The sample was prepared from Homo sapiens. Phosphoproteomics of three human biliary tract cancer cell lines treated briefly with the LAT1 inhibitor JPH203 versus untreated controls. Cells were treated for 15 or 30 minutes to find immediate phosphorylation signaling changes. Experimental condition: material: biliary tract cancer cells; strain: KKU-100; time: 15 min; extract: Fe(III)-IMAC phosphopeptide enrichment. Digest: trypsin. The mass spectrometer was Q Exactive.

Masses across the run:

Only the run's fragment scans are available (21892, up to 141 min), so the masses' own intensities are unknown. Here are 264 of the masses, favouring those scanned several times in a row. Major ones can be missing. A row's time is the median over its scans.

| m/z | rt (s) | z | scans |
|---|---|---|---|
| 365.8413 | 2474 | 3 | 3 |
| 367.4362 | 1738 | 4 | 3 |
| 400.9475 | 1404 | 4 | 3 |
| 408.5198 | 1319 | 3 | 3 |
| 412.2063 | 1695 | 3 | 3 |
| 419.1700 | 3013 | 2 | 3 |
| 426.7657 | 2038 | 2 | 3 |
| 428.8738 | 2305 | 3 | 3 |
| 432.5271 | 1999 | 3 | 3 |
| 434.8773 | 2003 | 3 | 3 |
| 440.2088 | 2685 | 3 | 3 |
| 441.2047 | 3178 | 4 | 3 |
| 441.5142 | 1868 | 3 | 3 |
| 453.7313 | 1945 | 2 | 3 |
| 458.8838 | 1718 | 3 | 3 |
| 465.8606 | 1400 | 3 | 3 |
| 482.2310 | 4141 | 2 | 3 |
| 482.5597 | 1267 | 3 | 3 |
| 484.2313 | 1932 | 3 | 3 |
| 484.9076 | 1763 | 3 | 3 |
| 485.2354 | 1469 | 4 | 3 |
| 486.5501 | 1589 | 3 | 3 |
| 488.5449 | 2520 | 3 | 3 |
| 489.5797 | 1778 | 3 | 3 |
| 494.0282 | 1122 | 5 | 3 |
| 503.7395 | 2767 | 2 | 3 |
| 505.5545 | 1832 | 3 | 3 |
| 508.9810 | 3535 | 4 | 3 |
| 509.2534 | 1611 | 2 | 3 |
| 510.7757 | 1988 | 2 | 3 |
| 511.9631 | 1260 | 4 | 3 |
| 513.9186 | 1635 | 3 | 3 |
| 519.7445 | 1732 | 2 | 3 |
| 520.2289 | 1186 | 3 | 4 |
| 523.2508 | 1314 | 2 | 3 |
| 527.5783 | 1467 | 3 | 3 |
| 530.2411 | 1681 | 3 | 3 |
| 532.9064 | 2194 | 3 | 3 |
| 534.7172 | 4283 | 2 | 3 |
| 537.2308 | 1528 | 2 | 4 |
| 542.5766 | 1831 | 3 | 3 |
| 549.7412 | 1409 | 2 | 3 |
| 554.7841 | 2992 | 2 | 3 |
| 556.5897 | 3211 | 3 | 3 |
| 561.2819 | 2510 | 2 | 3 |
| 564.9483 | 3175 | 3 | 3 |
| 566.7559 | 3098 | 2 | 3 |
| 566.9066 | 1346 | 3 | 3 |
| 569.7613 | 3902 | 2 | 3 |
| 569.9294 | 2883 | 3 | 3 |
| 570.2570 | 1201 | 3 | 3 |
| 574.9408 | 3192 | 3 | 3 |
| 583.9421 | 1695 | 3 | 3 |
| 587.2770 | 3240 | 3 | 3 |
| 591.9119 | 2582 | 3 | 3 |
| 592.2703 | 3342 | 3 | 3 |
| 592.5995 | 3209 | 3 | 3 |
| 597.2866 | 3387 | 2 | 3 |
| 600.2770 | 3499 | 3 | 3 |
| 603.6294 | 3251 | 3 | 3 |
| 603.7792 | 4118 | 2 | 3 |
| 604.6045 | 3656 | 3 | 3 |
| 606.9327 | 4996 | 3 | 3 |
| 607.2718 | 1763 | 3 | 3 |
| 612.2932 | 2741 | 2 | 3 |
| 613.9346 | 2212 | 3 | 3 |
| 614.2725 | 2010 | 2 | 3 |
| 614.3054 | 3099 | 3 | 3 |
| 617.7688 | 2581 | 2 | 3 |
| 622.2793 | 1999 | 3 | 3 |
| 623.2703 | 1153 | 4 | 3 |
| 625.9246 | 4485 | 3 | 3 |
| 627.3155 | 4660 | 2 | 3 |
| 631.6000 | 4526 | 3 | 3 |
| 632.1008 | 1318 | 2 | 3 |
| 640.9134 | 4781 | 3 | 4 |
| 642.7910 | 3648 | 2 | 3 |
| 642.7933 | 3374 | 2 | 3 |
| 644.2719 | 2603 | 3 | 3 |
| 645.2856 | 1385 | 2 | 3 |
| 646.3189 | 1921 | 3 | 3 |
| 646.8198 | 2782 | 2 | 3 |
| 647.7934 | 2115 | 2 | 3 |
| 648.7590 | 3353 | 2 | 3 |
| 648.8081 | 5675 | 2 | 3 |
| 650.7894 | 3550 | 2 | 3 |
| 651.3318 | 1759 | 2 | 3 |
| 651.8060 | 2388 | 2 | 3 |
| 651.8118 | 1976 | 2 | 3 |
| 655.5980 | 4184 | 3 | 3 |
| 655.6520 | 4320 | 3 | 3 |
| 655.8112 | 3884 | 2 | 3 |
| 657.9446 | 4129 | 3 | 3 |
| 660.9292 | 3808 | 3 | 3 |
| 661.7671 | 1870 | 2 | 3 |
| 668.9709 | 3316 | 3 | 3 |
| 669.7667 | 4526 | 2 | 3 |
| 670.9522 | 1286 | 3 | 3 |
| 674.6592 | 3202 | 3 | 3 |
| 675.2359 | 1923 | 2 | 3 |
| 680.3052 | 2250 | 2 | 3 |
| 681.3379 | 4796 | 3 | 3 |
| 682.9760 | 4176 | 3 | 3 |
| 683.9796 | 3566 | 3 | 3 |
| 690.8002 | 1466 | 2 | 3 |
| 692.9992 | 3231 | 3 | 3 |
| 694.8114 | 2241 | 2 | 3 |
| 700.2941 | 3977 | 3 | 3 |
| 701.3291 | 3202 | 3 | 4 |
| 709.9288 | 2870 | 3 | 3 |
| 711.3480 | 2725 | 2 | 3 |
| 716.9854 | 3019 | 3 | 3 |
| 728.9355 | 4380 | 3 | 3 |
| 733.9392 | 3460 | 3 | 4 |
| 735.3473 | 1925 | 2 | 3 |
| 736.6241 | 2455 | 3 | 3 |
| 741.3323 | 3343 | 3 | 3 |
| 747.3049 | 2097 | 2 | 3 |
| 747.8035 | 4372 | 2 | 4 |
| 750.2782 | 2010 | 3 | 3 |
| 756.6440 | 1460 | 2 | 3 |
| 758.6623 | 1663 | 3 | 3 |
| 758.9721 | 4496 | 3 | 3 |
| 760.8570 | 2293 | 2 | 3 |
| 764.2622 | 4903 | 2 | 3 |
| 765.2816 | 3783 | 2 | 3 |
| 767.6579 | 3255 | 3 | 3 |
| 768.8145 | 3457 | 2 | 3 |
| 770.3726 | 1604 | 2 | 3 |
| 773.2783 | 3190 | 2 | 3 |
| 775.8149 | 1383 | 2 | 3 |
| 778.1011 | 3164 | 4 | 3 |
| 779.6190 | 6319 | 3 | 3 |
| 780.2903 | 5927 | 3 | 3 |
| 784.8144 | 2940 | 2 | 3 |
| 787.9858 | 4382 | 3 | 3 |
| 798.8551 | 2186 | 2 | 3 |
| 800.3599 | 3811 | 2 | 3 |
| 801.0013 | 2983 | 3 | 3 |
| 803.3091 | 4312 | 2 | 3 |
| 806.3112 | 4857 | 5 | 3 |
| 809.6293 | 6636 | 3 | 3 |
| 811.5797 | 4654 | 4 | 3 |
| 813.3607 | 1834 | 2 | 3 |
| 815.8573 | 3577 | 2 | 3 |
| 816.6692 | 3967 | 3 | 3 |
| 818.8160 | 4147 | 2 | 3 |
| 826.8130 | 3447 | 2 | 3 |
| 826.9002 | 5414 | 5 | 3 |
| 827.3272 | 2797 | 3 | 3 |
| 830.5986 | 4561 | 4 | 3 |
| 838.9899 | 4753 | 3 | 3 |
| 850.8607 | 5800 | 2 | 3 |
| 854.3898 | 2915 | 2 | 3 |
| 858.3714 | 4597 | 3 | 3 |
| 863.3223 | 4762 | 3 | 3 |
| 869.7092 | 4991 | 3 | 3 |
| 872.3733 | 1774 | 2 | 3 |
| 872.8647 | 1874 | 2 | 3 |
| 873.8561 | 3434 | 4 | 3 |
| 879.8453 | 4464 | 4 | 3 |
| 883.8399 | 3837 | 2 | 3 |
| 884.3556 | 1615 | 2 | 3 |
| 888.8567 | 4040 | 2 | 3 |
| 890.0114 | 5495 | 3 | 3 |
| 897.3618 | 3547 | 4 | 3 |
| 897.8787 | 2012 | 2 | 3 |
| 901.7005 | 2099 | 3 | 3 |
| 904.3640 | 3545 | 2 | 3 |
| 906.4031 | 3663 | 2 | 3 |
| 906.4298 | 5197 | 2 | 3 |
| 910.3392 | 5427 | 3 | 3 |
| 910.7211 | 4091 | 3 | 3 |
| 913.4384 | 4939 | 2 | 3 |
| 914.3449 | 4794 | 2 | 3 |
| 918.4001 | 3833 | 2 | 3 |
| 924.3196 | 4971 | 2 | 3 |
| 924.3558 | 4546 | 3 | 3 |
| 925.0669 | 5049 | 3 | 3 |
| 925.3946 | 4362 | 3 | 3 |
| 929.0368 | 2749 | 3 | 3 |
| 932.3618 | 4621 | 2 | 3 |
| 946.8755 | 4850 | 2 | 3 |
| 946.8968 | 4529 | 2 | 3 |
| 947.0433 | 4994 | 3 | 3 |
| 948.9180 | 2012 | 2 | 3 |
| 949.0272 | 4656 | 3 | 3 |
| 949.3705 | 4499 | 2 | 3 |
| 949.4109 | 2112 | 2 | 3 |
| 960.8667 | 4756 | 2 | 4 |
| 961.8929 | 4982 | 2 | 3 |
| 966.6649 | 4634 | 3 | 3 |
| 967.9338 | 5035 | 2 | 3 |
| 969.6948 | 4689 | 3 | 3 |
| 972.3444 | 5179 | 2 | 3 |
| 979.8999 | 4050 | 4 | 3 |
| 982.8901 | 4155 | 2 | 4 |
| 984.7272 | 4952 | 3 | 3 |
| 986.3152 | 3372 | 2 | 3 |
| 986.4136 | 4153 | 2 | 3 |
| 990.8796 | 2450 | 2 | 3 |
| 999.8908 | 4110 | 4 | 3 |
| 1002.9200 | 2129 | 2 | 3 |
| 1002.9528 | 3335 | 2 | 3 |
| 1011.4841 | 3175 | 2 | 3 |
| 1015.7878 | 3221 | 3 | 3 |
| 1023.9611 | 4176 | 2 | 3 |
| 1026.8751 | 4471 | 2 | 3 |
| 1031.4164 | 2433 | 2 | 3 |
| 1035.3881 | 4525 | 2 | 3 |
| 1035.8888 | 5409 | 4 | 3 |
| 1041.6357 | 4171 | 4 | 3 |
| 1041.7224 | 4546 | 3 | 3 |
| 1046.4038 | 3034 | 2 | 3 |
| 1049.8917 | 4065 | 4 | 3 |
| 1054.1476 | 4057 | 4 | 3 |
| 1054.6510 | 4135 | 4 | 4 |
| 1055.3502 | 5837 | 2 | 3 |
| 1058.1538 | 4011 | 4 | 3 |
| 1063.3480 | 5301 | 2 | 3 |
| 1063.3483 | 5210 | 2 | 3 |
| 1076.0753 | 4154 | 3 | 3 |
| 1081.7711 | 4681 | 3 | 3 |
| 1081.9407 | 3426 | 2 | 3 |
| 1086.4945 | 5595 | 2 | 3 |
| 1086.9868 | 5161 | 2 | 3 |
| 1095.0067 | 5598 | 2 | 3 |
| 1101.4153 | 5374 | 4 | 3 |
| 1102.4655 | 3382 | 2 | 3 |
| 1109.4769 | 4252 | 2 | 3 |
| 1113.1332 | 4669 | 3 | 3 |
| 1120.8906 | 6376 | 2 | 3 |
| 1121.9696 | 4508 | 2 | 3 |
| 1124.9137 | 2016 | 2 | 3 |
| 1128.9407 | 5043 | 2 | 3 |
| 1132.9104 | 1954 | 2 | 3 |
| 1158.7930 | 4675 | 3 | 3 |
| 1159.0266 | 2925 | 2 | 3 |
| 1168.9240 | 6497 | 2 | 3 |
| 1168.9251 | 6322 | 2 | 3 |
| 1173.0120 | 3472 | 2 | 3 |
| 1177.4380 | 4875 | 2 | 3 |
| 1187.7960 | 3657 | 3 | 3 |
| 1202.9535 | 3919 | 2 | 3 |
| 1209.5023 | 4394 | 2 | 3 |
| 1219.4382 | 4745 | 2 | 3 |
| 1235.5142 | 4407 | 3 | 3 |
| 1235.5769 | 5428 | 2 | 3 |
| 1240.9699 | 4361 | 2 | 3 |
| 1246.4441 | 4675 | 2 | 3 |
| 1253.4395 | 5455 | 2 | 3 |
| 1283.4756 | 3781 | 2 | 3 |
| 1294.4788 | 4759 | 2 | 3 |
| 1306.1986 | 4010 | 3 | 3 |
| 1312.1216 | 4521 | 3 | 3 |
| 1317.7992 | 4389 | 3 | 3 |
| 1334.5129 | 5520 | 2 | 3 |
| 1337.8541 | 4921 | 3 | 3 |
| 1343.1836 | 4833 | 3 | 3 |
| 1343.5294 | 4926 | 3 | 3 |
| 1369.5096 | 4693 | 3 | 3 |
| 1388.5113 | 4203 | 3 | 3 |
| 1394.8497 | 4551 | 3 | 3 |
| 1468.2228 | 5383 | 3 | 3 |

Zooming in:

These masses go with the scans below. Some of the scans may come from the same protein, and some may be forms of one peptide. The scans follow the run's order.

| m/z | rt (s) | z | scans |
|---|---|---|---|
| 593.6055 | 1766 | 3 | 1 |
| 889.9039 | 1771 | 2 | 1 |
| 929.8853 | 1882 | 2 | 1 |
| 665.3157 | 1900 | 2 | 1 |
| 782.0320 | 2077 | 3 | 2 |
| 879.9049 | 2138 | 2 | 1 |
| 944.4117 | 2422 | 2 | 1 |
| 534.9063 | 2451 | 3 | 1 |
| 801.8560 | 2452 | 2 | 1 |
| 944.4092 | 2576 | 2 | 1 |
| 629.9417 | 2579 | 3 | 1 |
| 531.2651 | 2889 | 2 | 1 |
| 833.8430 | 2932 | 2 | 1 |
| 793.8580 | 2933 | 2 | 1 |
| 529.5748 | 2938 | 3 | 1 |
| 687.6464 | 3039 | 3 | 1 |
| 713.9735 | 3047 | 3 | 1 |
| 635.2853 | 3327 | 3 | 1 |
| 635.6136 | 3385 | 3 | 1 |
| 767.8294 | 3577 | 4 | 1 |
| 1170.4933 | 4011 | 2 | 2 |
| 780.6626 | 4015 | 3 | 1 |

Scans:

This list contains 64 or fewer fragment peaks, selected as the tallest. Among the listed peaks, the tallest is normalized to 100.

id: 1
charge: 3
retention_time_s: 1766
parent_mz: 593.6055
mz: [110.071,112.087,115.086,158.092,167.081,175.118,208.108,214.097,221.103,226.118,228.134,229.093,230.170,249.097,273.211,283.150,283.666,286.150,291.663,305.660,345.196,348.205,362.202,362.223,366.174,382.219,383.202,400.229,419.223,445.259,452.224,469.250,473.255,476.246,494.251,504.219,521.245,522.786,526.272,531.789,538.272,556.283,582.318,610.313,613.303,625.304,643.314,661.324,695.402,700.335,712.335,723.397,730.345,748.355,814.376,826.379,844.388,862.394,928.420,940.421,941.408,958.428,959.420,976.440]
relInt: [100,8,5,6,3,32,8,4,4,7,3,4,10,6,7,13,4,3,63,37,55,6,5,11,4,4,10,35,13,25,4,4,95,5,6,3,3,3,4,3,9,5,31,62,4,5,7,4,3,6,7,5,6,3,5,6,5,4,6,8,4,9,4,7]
Identified fragments: y1 at 175.118, y3 at 400.229, b1 at 345.196, b2 at 473.255, b3 at 610.313, b3(2+) at 305.660, b4 at 723.397, b4(2+) at 362.202, b5(2+) at 419.223, b6(2+) at 476.246, y1-NH3 at 158.092, y2-NH3 at 286.150, y3-H2O at 382.219, y3-NH3 at 383.202, y4-H3PO4 at 469.250, y5-H3PO4 at 556.283, y6-H3PO4 at 643.314, y7-H3PO4 at 730.345, y8-H3PO4 at 844.388, y9-H3PO4 at 958.428, a2 at 445.259, a3 at 582.318, a4 at 695.402, internal-PQ at 226.118, internal-LN at 228.134, internal-NN at 229.093, Imm-H at 110.071, Imm-R-NH3 at 112.087, intact tag at 230.170
ID: [TMT6plex]-DQHLNNSSSS[Phospho]PQR
ID confidence: fairly high
Source protein: Pericentriolar material 1 protein (PCM1, Q15154)

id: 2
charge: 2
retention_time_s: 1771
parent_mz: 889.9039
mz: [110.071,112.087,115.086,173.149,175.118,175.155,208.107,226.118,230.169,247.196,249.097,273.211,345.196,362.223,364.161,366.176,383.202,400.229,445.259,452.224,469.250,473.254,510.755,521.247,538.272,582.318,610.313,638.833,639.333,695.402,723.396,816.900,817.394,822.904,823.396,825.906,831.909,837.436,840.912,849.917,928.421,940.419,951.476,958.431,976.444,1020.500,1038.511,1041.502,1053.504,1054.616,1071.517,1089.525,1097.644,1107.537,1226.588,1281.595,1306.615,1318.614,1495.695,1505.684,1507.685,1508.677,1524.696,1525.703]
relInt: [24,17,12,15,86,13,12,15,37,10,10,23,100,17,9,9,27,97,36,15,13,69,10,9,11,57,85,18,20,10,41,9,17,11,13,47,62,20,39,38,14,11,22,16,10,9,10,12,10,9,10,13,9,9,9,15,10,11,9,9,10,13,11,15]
Same neutral mass as scan 1, in a different charge state and at about the same time. Recurring here: that scan's b1, b2, b3, b4, y1 and y3.
Identified fragments: y1 at 175.118, y3 at 400.229, b1 at 345.196, b2 at 473.254, b3 at 610.313, b4 at 723.396, b5 at 837.436, b6 at 951.476, b7 at 1038.511, y3-NH3 at 383.202, y4-H3PO4 at 469.250, y9-H3PO4 at 958.431, y10-H3PO4 at 1071.517, b7-H2O at 1020.500, b7-H2O(2+) at 510.755, b8-H2O at 1107.537, b10-H3PO4 at 1281.595, a2 at 445.259, a3 at 582.318, a4 at 695.402, precursor-H3PO4(2+) at 840.912, internal-PQ at 226.118, Imm-H at 110.071, Imm-R-NH3 at 112.087, intact tag at 230.169
ID: [TMT6plex]-DQHLNNSSSS[Phospho]PQR
ID confidence: fairly high
Source protein: Pericentriolar material 1 protein (PCM1, Q15154)

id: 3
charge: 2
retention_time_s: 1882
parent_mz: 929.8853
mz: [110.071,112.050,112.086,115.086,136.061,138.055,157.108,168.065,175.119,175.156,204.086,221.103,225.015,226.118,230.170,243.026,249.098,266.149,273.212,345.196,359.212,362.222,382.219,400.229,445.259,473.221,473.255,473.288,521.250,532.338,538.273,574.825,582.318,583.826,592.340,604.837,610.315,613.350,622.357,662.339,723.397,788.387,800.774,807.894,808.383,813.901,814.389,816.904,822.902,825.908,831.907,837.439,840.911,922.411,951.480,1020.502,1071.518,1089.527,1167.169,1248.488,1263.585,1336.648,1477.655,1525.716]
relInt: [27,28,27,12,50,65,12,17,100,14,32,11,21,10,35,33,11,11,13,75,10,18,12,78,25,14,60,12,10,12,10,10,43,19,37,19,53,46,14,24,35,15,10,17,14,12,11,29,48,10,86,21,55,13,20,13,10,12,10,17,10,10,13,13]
Identified fragments: y1 at 175.119, y3 at 400.229, b1 at 345.196, b2 at 473.255, b3 at 610.315, b4 at 723.397, b5 at 837.439, b6 at 951.480, y1-H2O at 157.108, y3-H2O at 382.219, b7-H2O at 1020.502, a2 at 445.259, a3 at 582.318, Imm-H at 110.071, Imm-R-NH3 at 112.086, intact tag at 230.170
ID: [TMT6plex]-DQHLNNSSS[Phospho]S[Phospho]PQR
ID confidence: low
Next best: [TMT6plex]-DQHLNNS[Phospho]SSS[Phospho]PQR [very low]; [TMT6plex]-DQHLNNSS[Phospho]SS[Phospho]PQR [very low]
Same sequence; the site is what is uncertain.
Source protein: Pericentriolar material 1 protein (PCM1, Q15154)

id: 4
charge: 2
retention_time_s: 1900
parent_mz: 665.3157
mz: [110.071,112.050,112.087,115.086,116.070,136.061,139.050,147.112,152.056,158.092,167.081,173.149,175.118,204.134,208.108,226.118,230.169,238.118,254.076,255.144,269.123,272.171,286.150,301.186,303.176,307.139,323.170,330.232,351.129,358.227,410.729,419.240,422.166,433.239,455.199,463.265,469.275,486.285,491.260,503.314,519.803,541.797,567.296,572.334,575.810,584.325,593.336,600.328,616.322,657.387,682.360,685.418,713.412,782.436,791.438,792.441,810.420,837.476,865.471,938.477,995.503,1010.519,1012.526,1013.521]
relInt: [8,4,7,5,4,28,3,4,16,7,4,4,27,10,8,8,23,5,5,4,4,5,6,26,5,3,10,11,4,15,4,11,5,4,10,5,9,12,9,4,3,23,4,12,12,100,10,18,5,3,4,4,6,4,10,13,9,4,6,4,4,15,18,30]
Identified fragments: y1 at 175.118, y2 at 303.176, b1 at 358.227, b2 at 486.285, b3 at 600.328, b4 at 713.412, y1-NH3 at 158.092, y2-NH3 at 286.150, b5-H3PO4 at 782.436, a1 at 330.232, a3 at 572.334, a4 at 685.418, precursor-H3PO4(2+) at 616.322, Imm-R-NH3 at 112.087, intact tag at 230.169
ID: [TMT6plex]-QQNIS[Phospho]M[Oxidation]QR
ID confidence: high
Source protein: Pericentriolar material 1 protein (PCM1, Q15154)

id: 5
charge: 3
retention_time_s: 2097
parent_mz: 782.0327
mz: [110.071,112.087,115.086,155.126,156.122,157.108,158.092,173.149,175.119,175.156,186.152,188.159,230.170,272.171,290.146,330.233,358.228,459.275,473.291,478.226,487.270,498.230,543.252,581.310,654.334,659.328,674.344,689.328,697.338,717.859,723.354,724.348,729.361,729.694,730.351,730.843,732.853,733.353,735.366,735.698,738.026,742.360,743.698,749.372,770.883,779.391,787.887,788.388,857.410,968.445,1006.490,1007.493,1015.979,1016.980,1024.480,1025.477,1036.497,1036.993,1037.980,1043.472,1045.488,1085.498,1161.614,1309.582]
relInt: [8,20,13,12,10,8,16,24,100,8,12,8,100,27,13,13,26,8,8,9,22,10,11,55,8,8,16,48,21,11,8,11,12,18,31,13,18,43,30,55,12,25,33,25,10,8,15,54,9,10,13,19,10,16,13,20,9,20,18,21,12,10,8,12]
Identified fragments: y1 at 175.119, y2 at 290.146, b1 at 358.228, b2 at 487.270, b4 at 689.328, b6 at 1161.614, b6(2+) at 581.310, b8(2+) at 674.344, y1-H2O at 157.108, y1-NH3 at 158.092, y5-H2O at 654.334, y10-H3PO4(2+) at 543.252, y12-H3PO4(2+) at 779.391, b11-H3PO4(2+) at 787.887, b15-H3PO4(2+) at 1036.497, a1 at 330.233, a2 at 459.275, precursor-H3PO4(3+) at 749.372, internal-PERD at 498.230, Imm-R-NH3 at 112.087, intact tag at 230.170, b15-H3PO4(2+) iso1 at 1036.993
ID: [TMT6plex]-QESDK[TMT6plex]N[Deamidated]GES[Phospho]ASPERDR
ID confidence: medium
Source protein: Mediator of DNA damage checkpoint protein 1 (MDC1, Q14676), if the peptide is right

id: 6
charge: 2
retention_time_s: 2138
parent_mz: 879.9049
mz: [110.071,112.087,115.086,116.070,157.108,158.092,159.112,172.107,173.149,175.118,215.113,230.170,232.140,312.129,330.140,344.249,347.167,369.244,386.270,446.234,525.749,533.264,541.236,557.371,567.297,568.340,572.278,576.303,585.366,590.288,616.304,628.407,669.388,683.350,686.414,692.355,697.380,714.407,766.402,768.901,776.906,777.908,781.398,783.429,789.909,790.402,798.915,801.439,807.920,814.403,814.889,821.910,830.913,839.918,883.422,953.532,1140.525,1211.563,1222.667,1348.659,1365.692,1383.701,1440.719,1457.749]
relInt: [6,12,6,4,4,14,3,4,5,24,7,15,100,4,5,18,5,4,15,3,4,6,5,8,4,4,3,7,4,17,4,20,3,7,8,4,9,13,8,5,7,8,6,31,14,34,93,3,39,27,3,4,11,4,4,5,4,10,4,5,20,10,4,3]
Identified fragments: y1 at 175.118, y2 at 232.140, y3 at 347.167, y4 at 446.234, y5 at 533.264, b1 at 386.270, b4 at 585.366, b5 at 714.407, b6 at 801.439, y1-H2O at 157.108, y1-NH3 at 158.092, y2-NH3 at 215.113, y3-NH3 at 330.140, y6-CH4SO at 616.304, b4-NH3 at 568.340, b5-NH3 at 697.380, b6-H2O at 783.429, a4 at 557.371, a5 at 686.414, precursor-H3PO4(2+) at 830.913, Imm-R-NH3 at 112.087, intact tag at 230.170
ID: [TMT6plex]-RAGAESPT[Phospho]M[Oxidation]SVDGR
ID confidence: medium
Next best: [TMT6plex]-RAGAES[Phospho]PTM[Oxidation]SVDGR [very low]; [TMT6plex]-RAGAESPTM[Oxidation]S[Phospho]VDGR [very low]
Same sequence; the site is what is uncertain.
Source protein: Zinc finger protein 217 (ZNF217, O75362)

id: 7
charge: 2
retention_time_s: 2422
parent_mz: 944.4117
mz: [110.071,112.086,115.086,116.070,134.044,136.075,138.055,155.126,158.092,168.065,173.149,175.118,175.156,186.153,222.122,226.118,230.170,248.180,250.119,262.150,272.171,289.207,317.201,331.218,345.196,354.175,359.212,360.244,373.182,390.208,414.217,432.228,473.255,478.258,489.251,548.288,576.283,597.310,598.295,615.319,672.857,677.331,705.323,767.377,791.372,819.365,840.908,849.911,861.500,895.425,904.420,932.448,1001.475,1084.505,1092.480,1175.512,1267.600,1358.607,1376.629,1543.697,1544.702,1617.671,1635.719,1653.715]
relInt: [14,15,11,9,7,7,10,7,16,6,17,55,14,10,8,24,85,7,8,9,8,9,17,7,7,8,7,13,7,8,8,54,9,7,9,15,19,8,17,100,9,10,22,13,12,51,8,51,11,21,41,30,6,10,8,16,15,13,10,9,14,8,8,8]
Identified fragments: y1 at 175.118, y2 at 262.150, y3 at 390.208, y5 at 615.319, b1 at 317.201, b2 at 432.228, b3 at 489.251, b4 at 576.283, b5 at 705.323, b6 at 819.365, b7 at 932.448, b8 at 1092.480, y1-NH3 at 158.092, y3-NH3 at 373.182, y5-H2O at 597.310, y5-NH3 at 598.295, y12-H3PO4 at 1358.607, b2-H2O at 414.217, b9-H3PO4 at 1175.512, a1 at 289.207, a4 at 548.288, a5 at 677.331, a6 at 791.372, precursor-H3PO4(2+) at 895.425, internal-PQ at 226.118, internal-PQQ at 354.175, Imm-R-NH3 at 112.086, intact tag at 230.170
ID: [TMT6plex]-SDGSENLC[Carbamidomethyl]T[Phospho]PQQSR
ID confidence: high
Source protein: Pericentriolar material 1 protein (PCM1, Q15154)

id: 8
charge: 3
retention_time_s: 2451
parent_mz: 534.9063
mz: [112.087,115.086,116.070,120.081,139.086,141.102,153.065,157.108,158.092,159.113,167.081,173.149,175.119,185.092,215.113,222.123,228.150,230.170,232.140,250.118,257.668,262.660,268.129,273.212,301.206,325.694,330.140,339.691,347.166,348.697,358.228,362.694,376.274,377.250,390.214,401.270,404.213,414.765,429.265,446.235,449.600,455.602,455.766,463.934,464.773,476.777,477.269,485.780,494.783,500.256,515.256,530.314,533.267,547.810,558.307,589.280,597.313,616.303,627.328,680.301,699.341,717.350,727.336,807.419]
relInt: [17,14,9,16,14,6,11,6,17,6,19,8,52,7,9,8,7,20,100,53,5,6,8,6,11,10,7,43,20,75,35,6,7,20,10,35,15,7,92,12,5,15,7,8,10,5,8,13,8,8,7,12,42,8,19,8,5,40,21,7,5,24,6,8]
Identified fragments: y1 at 175.119, y2 at 232.140, y3 at 347.166, y4 at 446.235, y5 at 533.267, y6 at 680.301, b1 at 301.206, b2 at 358.228, b3 at 429.265, b4 at 558.307, y1-H2O at 157.108, y1-NH3 at 158.092, y2-NH3 at 215.113, y3-NH3 at 330.140, y5-H2O at 515.256, y6-CH4SO at 616.303, y7-CH4SO at 717.350, b5-H3PO4 at 627.328, a1 at 273.212, a3 at 401.270, a4 at 530.314, Imm-R-NH3 at 112.087, intact tag at 230.170
ID: [TMT6plex]-AGAES[Phospho]PTM[Oxidation]SVDGR
ID confidence: high
Source protein: Zinc finger protein 217 (ZNF217, O75362)

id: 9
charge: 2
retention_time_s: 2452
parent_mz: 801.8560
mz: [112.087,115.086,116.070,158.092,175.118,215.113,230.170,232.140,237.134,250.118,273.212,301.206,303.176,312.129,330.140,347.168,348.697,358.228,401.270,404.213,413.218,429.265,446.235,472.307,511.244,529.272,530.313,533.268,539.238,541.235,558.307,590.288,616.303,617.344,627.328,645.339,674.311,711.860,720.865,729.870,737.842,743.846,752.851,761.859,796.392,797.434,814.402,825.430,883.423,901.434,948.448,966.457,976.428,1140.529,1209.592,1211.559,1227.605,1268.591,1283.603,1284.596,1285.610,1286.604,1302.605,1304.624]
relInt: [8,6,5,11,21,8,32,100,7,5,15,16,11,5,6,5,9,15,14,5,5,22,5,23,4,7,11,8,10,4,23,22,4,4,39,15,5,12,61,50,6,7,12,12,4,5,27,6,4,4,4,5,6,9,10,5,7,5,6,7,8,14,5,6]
Same neutral mass as scan 8, in a different charge state and at about the same time. A modification may sit on another residue here, which would move the fragments between the two sites. The peaks in common include that scan's b2, b3, b4, y1, y2, y3, y4 and y5.
Identified fragments: y1 at 175.118, y2 at 232.140, y3 at 347.168, y4 at 446.235, y5 at 533.268, b1 at 301.206, b2 at 358.228, b3 at 429.265, b4 at 558.307, b5 at 645.339, y1-NH3 at 158.092, y2-NH3 at 215.113, y3-NH3 at 330.140, y6-CH4SO at 616.303, b5-H2O at 627.328, b7-H3PO4 at 825.430, a1 at 273.212, a3 at 401.270, a4 at 530.313, a5 at 617.344, Imm-R-NH3 at 112.087, intact tag at 230.170
ID: [TMT6plex]-AGAESPT[Phospho]M[Oxidation]SVDGR
ID confidence: medium
Next best: [TMT6plex]-AGAES[Phospho]PTM[Oxidation]SVDGR [very low]
Same sequence; the site is what is uncertain.
Source protein: Zinc finger protein 217 (ZNF217, O75362)

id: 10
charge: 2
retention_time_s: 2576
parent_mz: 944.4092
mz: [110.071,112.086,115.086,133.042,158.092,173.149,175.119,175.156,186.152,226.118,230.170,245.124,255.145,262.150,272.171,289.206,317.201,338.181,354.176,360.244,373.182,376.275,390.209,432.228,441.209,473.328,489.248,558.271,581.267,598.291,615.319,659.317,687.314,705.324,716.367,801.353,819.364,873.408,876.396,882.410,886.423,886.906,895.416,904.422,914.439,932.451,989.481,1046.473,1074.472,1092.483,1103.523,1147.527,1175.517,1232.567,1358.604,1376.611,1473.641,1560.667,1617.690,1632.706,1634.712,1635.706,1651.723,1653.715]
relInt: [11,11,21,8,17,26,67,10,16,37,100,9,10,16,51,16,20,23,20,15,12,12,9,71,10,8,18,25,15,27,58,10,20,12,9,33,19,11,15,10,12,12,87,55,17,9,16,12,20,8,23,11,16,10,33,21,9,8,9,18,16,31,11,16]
Same precursor as scan 7, but 3 min later. A modification may sit on another residue here, which would move the fragments between the two sites. The peaks in common include scan 7's b1, b2, b3, y1, y2, y3 and y5.
Identified fragments: y1 at 175.119, y2 at 262.150, y3 at 390.209, y5 at 615.319, y6 at 716.367, y7 at 876.396, y8 at 989.481, y9 at 1103.523, y10 at 1232.567, b1 at 317.201, b2 at 432.228, b3 at 489.248, y1-NH3 at 158.092, y2-NH3 at 245.124, y3-NH3 at 373.182, y5-NH3 at 598.291, y12-H3PO4 at 1358.604, y13-H3PO4 at 1473.641, b4-H3PO4 at 558.271, b5-H3PO4 at 687.314, b6-H3PO4 at 801.353, b7-H3PO4 at 914.439, b8-H3PO4 at 1074.472, b9-H3PO4 at 1175.517, a1 at 289.206, precursor-H3PO4(2+) at 895.416, internal-PQ at 226.118, internal-PQQ at 354.176, internal-PQQS at 441.209, Imm-R-NH3 at 112.086, Imm-C(cam) at 133.042, intact tag at 230.170
ID: [TMT6plex]-SDGS[Phospho]ENLC[Carbamidomethyl]TPQQSR
ID confidence: high
Source protein: Pericentriolar material 1 protein (PCM1, Q15154)

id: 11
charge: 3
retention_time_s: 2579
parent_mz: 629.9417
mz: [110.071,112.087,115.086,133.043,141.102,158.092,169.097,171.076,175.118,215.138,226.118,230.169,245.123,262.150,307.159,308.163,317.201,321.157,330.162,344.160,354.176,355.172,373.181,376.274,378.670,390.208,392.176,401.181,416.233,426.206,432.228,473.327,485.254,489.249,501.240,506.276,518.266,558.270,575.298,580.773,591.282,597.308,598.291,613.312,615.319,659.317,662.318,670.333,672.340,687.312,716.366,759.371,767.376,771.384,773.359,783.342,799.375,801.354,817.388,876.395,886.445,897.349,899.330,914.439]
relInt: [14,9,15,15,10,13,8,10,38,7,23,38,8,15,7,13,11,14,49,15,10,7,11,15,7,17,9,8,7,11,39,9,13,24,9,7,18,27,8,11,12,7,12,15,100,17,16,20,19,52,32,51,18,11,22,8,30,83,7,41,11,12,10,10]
Same neutral mass as scan 10, at another charge and at about the same time. The peaks in common include scan 10's b2, b3, y1, y2, y3, y5, y6 and y7.
Identified fragments: y1 at 175.118, y2 at 262.150, y3 at 390.208, y4 at 518.266, y5 at 615.319, y5(2+) at 308.163, y6 at 716.366, y7 at 876.395, b1 at 317.201, b2 at 432.228, b3 at 489.249, b6 at 899.330, y1-NH3 at 158.092, y2-NH3 at 245.123, y3-NH3 at 373.181, y4-NH3 at 501.240, y5-H2O at 597.308, y5-NH3 at 598.291, b4-H3PO4 at 558.270, b5-H3PO4 at 687.312, b6-H3PO4 at 801.354, b7-H3PO4 at 914.439, internal-PQ at 226.118, internal-PQQ at 354.176, Imm-R-NH3 at 112.087, Imm-C(cam) at 133.043, intact tag at 230.169
ID: [TMT6plex]-SDGS[Phospho]ENLC[Carbamidomethyl]TPQQSR
ID confidence: high
Source protein: Pericentriolar material 1 protein (PCM1, Q15154)

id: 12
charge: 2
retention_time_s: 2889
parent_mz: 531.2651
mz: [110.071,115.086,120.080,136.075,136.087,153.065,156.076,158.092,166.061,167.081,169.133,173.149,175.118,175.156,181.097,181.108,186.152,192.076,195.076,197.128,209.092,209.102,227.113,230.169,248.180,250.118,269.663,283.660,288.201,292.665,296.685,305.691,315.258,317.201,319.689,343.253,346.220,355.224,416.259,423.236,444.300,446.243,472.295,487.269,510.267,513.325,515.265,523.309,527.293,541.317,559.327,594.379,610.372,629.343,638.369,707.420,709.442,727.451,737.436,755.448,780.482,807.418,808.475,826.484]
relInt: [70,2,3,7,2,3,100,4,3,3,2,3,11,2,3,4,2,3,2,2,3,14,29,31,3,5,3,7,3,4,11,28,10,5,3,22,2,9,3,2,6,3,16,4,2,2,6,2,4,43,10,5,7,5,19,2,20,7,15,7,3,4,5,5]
Identified fragments: y1 at 156.076, y2 at 227.113, y4 at 423.236, b1 at 343.253, b2 at 472.295, y2-H2O at 209.102, b3-H3PO4 at 541.317, b4-H3PO4 at 638.369, b5-H3PO4 at 737.436, b6-H3PO4 at 808.475, a1 at 315.258, a2 at 444.300, internal-PV-CO at 169.133, internal-PV at 197.128, Imm-H at 110.071, intact tag at 230.169
ID: [TMT6plex]-LES[Phospho]PVAH
ID confidence: high
Source protein: E3 ubiquitin-protein ligase synoviolin (SYVN1, Q86TM6)

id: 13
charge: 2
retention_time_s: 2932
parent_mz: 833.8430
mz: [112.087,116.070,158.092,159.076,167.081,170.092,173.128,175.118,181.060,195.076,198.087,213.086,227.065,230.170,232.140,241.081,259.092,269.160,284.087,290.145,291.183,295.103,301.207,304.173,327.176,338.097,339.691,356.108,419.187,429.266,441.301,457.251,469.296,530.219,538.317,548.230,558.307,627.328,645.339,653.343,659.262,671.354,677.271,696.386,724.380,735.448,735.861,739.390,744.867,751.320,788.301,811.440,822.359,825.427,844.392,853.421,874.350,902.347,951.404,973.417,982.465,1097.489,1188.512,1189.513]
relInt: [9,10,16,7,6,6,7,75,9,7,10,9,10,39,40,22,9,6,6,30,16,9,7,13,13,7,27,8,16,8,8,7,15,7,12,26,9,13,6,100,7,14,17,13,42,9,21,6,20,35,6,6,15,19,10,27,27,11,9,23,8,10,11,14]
Relative to scan 8, this peptide measures about 63.97 Da heavier. Shared peaks include that scan's b1, b3, b4, y1 and y2.
Identified fragments: y1 at 175.118, y2 at 232.140, b1 at 301.207, b3 at 429.266, b4 at 558.307, b6 at 822.359, y1-NH3 at 158.092, y8-H3PO4 at 844.392, b5-H3PO4 at 627.328, b6-H3PO4 at 724.380, b7-H3PO4 at 825.427, Imm-R-NH3 at 112.087, intact tag at 230.170
ID: [TMT6plex]-AGAES[Phospho]PTMS[Phospho]VDGR
ID confidence: medium
Next best: [TMT6plex]-AGAES[Phospho]PT[Phospho]MSVDGR [very low]; [TMT6plex]-AGAESPT[Phospho]MS[Phospho]VDGR [very low]
Same sequence; the site is what is uncertain.
Source protein: Zinc finger protein 217 (ZNF217, O75362)

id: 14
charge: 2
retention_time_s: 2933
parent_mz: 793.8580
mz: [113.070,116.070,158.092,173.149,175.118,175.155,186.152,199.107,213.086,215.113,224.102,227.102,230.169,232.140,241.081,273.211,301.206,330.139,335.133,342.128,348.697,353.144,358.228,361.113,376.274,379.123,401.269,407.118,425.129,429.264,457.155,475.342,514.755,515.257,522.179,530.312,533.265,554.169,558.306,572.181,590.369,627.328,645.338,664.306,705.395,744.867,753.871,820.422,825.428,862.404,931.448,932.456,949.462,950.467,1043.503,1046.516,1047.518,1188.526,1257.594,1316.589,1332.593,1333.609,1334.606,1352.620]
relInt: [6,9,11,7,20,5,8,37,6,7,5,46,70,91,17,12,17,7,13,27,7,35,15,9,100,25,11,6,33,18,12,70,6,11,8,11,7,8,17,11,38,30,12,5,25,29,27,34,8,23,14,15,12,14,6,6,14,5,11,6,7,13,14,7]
Compared with scan 8, this peptide measures about 16.00 Da lighter. Shared peaks include scan 8's b1, b2, b3, b4, y1, y2 and y5. Moved by the same mass: scan 8's y6 to 664.306.
Identified fragments: y1 at 175.118, y2 at 232.140, y5 at 533.265, y6 at 664.306, y8 at 862.404, b1 at 301.206, b2 at 358.228, b3 at 429.264, b4 at 558.306, y1-NH3 at 158.092, y2-NH3 at 215.113, y3-NH3 at 330.139, y5-H2O at 515.257, y12-H3PO4 at 1188.526, b5-H3PO4 at 627.328, b7-H3PO4 at 825.428, b9-H3PO4 at 1043.503, b11-H3PO4 at 1257.594, a1 at 273.211, a3 at 401.269, a4 at 530.312, precursor-H3PO4(2+) at 744.867, intact tag at 230.169
ID: [TMT6plex]-AGAES[Phospho]PTMSVDGR
ID confidence: fairly high
Source protein: Zinc finger protein 217 (ZNF217, O75362)

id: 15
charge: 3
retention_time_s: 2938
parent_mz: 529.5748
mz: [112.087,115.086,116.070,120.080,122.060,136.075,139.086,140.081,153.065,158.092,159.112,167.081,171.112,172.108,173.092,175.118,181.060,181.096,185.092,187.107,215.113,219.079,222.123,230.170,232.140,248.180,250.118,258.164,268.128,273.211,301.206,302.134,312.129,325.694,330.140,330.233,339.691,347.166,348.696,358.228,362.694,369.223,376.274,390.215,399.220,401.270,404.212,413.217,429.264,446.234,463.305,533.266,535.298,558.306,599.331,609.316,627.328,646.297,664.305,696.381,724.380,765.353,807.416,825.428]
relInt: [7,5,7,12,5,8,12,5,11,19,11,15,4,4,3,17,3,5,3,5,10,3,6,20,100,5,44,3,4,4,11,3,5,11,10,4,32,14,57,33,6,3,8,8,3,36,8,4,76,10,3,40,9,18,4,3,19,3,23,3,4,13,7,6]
Same neutral mass as scan 14, in a different charge state and at about the same time. The peaks in common include scan 14's b1, b2, b3, b4, y1, y2, y5 and y6.
Identified fragments: y1 at 175.118, y2 at 232.140, y3 at 347.166, y4 at 446.234, y5 at 533.266, y6 at 664.305, y7 at 765.353, b1 at 301.206, b2 at 358.228, b3 at 429.264, b4 at 558.306, y1-NH3 at 158.092, y2-NH3 at 215.113, y3-NH3 at 330.140, y6-H2O at 646.297, b5-H3PO4 at 627.328, b6-H3PO4 at 724.380, b7-H3PO4 at 825.428, a1 at 273.211, a2 at 330.233, a3 at 401.270, internal-SV-CO at 159.112, internal-SV at 187.107, internal-MS at 219.079, internal-SVD at 302.134, Imm-R-NH3 at 112.087, intact tag at 230.170
ID: [TMT6plex]-AGAES[Phospho]PTMSVDGR
ID confidence: high
Source protein: Zinc finger protein 217 (ZNF217, O75362)

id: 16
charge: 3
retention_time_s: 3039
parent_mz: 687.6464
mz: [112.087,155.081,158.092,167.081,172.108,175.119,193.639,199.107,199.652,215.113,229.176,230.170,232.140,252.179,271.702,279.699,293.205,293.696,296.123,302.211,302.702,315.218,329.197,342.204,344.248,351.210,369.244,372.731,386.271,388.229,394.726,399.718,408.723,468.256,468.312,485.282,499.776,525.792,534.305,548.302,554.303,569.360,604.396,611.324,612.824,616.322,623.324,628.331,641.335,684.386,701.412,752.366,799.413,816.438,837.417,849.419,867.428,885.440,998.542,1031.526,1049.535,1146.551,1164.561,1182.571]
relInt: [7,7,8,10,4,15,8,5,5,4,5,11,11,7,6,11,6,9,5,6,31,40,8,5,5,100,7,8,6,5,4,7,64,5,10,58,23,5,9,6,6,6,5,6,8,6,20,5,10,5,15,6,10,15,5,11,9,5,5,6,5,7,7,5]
Identified fragments: y1 at 175.119, y2 at 232.140, y4 at 388.229, y5 at 485.282, y9 at 885.440, b1 at 386.271, b1(2+) at 193.639, y1-NH3 at 158.092, y2-NH3 at 215.113, y5-NH3 at 468.256, y6-H2O at 554.303, y7-H2O at 641.335, y9-H2O at 867.428, y12-H3PO4 at 1182.571, b2-NH3 at 468.312, b4-H3PO4(2+) at 342.204, b5-H3PO4(2+) at 399.718, Imm-R-NH3 at 112.087, intact tag at 230.170
ID: [TMT6plex]-RVT[Phospho]N[Deamidated]DIS[Phospho]PESSPGVGR
ID confidence: medium
Source protein: Pericentriolar material 1 protein (PCM1, Q15154), if the peptide is right

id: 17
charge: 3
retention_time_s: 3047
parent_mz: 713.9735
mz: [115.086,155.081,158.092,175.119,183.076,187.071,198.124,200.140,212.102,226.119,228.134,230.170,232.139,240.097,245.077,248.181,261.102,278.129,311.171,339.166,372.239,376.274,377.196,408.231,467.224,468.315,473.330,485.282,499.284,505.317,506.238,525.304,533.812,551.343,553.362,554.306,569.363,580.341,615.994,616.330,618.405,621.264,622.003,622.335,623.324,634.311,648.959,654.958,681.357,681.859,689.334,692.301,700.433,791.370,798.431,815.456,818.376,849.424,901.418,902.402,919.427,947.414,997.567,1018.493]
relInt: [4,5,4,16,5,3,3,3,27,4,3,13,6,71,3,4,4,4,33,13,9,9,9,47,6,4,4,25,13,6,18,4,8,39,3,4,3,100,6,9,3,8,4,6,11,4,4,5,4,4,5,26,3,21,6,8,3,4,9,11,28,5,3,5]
Identified fragments: y1 at 175.119, y2 at 232.139, y5 at 485.282, b4 at 700.433, b5 at 815.456, b5(2+) at 408.231, y1-NH3 at 158.092, y6-H3PO4 at 554.306, b2-NH3 at 468.315, b3-NH3 at 569.363, b5-NH3 at 798.431, b7-H3PO4 at 997.567, b7-H3PO4(2+) at 499.284, intact tag at 230.170
ID: [TMT6plex]-RVTNDIS[Phospho]PES[Phospho]S[Phospho]PGVGR
ID confidence: medium
Source protein: Pericentriolar material 1 protein (PCM1, Q15154), if the peptide is right

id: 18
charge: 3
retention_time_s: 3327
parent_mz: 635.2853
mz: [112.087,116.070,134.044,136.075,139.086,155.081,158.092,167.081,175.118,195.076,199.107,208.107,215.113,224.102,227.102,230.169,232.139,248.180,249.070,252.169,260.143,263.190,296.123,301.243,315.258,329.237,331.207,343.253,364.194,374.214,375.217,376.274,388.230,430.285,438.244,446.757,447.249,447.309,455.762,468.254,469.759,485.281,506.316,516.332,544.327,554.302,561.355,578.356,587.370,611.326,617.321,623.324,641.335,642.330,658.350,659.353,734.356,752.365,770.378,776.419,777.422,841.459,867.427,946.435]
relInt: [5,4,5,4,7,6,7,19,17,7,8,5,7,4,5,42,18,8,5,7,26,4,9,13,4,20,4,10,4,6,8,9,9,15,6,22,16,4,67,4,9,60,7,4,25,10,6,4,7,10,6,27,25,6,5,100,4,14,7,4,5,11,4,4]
Identified fragments: y1 at 175.118, y2 at 232.139, y3 at 331.207, y4 at 388.230, y5 at 485.281, b1 at 329.237, b2 at 430.285, b3 at 544.327, b4 at 659.353, y1-NH3 at 158.092, y2-NH3 at 215.113, y5-NH3 at 468.254, y6-H3PO4 at 554.302, y8-H3PO4 at 770.378, y9-H3PO4 at 867.427, b4-NH3 at 642.330, b6-H3PO4 at 841.459, a1 at 301.243, a3 at 516.332, internal-PG at 155.081, internal-PE-CO at 199.107, internal-PE at 227.102, Imm-R-NH3 at 112.087, intact tag at 230.169
ID: [TMT6plex]-VTNDIS[Phospho]PESS[Phospho]PGVGR
ID confidence: fairly high
Source protein: Pericentriolar material 1 protein (PCM1, Q15154)

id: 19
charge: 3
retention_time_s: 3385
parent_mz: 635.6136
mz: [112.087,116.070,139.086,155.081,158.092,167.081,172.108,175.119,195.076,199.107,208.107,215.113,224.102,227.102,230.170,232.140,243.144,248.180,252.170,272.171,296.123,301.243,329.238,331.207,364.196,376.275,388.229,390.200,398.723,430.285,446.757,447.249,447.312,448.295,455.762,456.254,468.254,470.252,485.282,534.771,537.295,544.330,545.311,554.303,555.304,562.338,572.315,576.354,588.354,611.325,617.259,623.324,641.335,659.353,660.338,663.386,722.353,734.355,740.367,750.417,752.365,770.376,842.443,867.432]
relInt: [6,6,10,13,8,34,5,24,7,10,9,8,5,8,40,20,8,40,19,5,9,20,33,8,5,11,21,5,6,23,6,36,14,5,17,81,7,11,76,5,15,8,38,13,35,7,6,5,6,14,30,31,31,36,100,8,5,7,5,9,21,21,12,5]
Identified fragments: y1 at 175.119, y2 at 232.140, y3 at 331.207, y4 at 388.229, y5 at 485.282, y5(2+) at 243.144, b1 at 329.238, b2 at 430.285, b3 at 544.330, b4 at 659.353, y1-NH3 at 158.092, y2-NH3 at 215.113, y5-NH3 at 468.254, y6-H3PO4 at 554.303, y8-H3PO4 at 770.376, y9-H3PO4 at 867.432, a1 at 301.243, Imm-R-NH3 at 112.087, intact tag at 230.170, y6-H3PO4 iso1 at 555.304
ID: [TMT6plex]-VTNDIS[Phospho]PESS[Phospho]PGVGR via the M+1 peak
ID confidence: medium
Next best: [TMT6plex]-VTNDIS[Phospho]PES[Phospho]SPGVGR via the M+1 peak [very low]
Same sequence; the site is what is uncertain.
Source protein: Pericentriolar material 1 protein (PCM1, Q15154)

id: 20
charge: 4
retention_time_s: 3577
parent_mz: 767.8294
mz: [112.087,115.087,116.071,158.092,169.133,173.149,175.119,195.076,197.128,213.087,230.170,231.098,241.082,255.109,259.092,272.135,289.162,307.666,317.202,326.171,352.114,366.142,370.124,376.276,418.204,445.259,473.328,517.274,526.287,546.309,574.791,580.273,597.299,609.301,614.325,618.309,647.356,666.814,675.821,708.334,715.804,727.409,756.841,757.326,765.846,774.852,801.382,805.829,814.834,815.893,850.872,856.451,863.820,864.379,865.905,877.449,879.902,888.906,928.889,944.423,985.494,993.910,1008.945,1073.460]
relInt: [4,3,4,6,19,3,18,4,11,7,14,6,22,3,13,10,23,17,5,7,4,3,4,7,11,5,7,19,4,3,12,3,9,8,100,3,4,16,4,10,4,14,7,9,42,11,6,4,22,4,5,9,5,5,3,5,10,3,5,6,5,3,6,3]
Identified fragments: y1 at 175.119, y2 at 289.162, y3 at 418.204, y4 at 517.274, y5 at 614.325, y5(2+) at 307.666, y6 at 727.409, y7 at 856.451, y8 at 985.494, b1 at 317.202, b2 at 445.259, b3 at 546.309, b4 at 647.356, b6 at 877.449, b8(2+) at 574.791, b10(2+) at 715.804, b12(2+) at 863.820, y1-NH3 at 158.092, y2-NH3 at 272.135, y5-NH3 at 597.299, b9-H3PO4(2+) at 609.301, b10-H3PO4(2+) at 666.814, b11-H3PO4(2+) at 757.326, b12-H3PO4(2+) at 814.834, b14-H3PO4(2+) at 928.889, internal-PV-CO at 169.133, internal-PV at 197.128, internal-TE-H2O at 213.087, internal-TE at 231.098, internal-EE-H2O at 241.082, internal-EE at 259.092, internal-PVE at 326.171, Imm-R-NH3 at 112.087, intact tag at 230.170
ID: [TMT6plex]-SQTTTERDS[Phospho]DT[Phospho]DVEEEELPVENR
ID confidence: fairly high
Source protein: Mediator of DNA damage checkpoint protein 1 (MDC1, Q14676)

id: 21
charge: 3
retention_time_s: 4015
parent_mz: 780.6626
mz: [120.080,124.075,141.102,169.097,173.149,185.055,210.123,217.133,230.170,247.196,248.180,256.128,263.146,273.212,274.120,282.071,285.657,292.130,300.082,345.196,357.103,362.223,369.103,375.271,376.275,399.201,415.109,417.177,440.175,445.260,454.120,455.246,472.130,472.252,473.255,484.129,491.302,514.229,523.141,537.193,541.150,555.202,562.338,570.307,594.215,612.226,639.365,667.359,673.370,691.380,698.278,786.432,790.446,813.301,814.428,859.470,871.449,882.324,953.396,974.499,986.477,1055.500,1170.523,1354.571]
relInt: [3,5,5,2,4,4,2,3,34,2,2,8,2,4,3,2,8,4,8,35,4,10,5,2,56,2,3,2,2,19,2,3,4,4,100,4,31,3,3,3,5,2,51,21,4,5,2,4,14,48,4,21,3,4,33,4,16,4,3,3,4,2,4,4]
Identified fragments: y1 at 376.275, y2 at 491.302, y3 at 562.338, y4 at 691.380, y5 at 790.446, b1 at 345.196, b2 at 473.255, b3 at 570.307, b4 at 667.359, b5 at 814.428, b6 at 871.449, b7 at 986.477, y4-H2O at 673.370, y6-H3PO4 at 859.470, y7-H3PO4 at 974.499, b2-H2O at 455.246, b8-H3PO4 at 1055.500, b9-H3PO4 at 1170.523, a2 at 445.260, a4 at 639.365, a5 at 786.432, internal-PPFG at 399.201, internal-PFGD at 417.177, internal-PPFGD at 514.229, Imm-F at 120.080, intact tag at 230.170
ID: [TMT6plex]-DQPPFGDS[Phospho]DDS[Phospho]VEADK[TMT6plex]
ID confidence: high
Source protein: Mediator of DNA damage checkpoint protein 1 (MDC1, Q14676)

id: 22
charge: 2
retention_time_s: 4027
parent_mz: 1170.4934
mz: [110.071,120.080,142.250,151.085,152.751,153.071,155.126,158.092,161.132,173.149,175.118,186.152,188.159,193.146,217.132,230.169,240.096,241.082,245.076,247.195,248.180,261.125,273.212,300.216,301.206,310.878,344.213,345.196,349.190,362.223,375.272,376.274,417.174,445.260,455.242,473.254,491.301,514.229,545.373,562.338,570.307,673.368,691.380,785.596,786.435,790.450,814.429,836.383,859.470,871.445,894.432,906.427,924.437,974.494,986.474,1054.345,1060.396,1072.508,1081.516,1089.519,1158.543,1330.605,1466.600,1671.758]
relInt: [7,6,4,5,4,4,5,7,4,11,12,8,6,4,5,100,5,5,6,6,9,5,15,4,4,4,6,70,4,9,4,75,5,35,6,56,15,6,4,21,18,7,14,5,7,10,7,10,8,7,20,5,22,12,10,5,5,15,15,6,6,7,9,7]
Same neutral mass as scan 21, at another charge and at about the same time. Recurring here: scan 21's b5, b6, b7, y1, y2, y3, y4 and y5.
Identified fragments: y1 at 376.274, y2 at 491.301, y3 at 562.338, y4 at 691.380, y5 at 790.450, b1 at 345.196, b2 at 473.254, b3 at 570.307, b5 at 814.429, b6 at 871.445, b7 at 986.474, y4-H2O at 673.368, y6-H3PO4 at 859.470, y7-H3PO4 at 974.494, y8-H3PO4 at 1089.519, b2-H2O at 455.242, a2 at 445.260, a5 at 786.435, internal-PFGD at 417.174, internal-PPFGD at 514.229, Imm-F at 120.080, intact tag at 230.169
ID: [TMT6plex]-DQPPFGDS[Phospho]DDS[Phospho]VEADK[TMT6plex]
ID confidence: high
Source protein: Mediator of DNA damage checkpoint protein 1 (MDC1, Q14676)

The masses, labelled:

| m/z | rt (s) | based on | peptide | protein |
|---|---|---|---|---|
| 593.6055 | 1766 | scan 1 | [TMT6plex]-DQHLNNSSSS[Phospho]PQR | PCM1 |
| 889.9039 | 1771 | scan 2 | [TMT6plex]-DQHLNNSSSS[Phospho]PQR | PCM1 |
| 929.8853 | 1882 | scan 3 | [TMT6plex]-DQHLNNSSS[Phospho]S[Phospho]PQR (site uncertain) | PCM1 |
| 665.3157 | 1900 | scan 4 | [TMT6plex]-QQNIS[Phospho]M[Oxidation]QR | PCM1 |
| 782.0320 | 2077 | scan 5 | [TMT6plex]-QESDK[TMT6plex]N[Deamidated]GES[Phospho]ASPERDR (uncertain) | MDC1, if the peptide is right |
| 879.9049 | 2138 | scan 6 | [TMT6plex]-RAGAESPT[Phospho]M[Oxidation]SVDGR (site uncertain) | ZNF217 |
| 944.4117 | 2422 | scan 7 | [TMT6plex]-SDGSENLC[Carbamidomethyl]T[Phospho]PQQSR | PCM1 |
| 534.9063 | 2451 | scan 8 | [TMT6plex]-AGAES[Phospho]PTM[Oxidation]SVDGR | ZNF217 |
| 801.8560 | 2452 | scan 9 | [TMT6plex]-AGAESPT[Phospho]M[Oxidation]SVDGR (site uncertain) | ZNF217 |
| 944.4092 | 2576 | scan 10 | [TMT6plex]-SDGS[Phospho]ENLC[Carbamidomethyl]TPQQSR | PCM1 |
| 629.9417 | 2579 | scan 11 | [TMT6plex]-SDGS[Phospho]ENLC[Carbamidomethyl]TPQQSR | PCM1 |
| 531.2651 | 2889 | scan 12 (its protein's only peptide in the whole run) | [TMT6plex]-LES[Phospho]PVAH | SYVN1 (rests on one peptide) |
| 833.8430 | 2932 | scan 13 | [TMT6plex]-AGAES[Phospho]PTMS[Phospho]VDGR (site uncertain) | ZNF217 |
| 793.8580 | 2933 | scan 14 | [TMT6plex]-AGAES[Phospho]PTMSVDGR | ZNF217 |
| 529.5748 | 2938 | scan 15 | [TMT6plex]-AGAES[Phospho]PTMSVDGR | ZNF217 |
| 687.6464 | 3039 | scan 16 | [TMT6plex]-RVT[Phospho]N[Deamidated]DIS[Phospho]PESSPGVGR (uncertain) | PCM1, if the peptide is right |
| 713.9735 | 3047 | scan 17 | [TMT6plex]-RVTNDIS[Phospho]PES[Phospho]S[Phospho]PGVGR (uncertain) | PCM1, if the peptide is right |
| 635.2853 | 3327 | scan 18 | [TMT6plex]-VTNDIS[Phospho]PESS[Phospho]PGVGR | PCM1 |
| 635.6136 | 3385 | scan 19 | [TMT6plex]-VTNDIS[Phospho]PESS[Phospho]PGVGR via the M+1 peak (site uncertain) | PCM1 |
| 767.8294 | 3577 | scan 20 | [TMT6plex]-SQTTTERDS[Phospho]DT[Phospho]DVEEEELPVENR | MDC1 |
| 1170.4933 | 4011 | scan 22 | [TMT6plex]-DQPPFGDS[Phospho]DDS[Phospho]VEADK[TMT6plex] | MDC1 |
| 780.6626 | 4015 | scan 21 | [TMT6plex]-DQPPFGDS[Phospho]DDS[Phospho]VEADK[TMT6plex] | MDC1 |

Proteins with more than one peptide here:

- Scans 1, 2, 3, 4, 7, 10, 11, 18 and 19: 4 peptides of Pericentriolar material 1 protein (PCM1, Q15154). These scans cover residues 60-74, 422-434, 869-882 and 973-980 of its 2024 residues. Scans 16 and 17 may belong here too.
- Scans 6, 8, 9, 13, 14 and 15: 2 peptides of Zinc finger protein 217 (ZNF217, O75362). These scans cover residues 402-415 of its 1048 residues.
- Scans 20, 21 and 22: 2 peptides of Mediator of DNA damage checkpoint protein 1 (MDC1, Q14676). These scans cover residues 445-467 and 488-503 of its 2089 residues. Scan 5 may belong here too.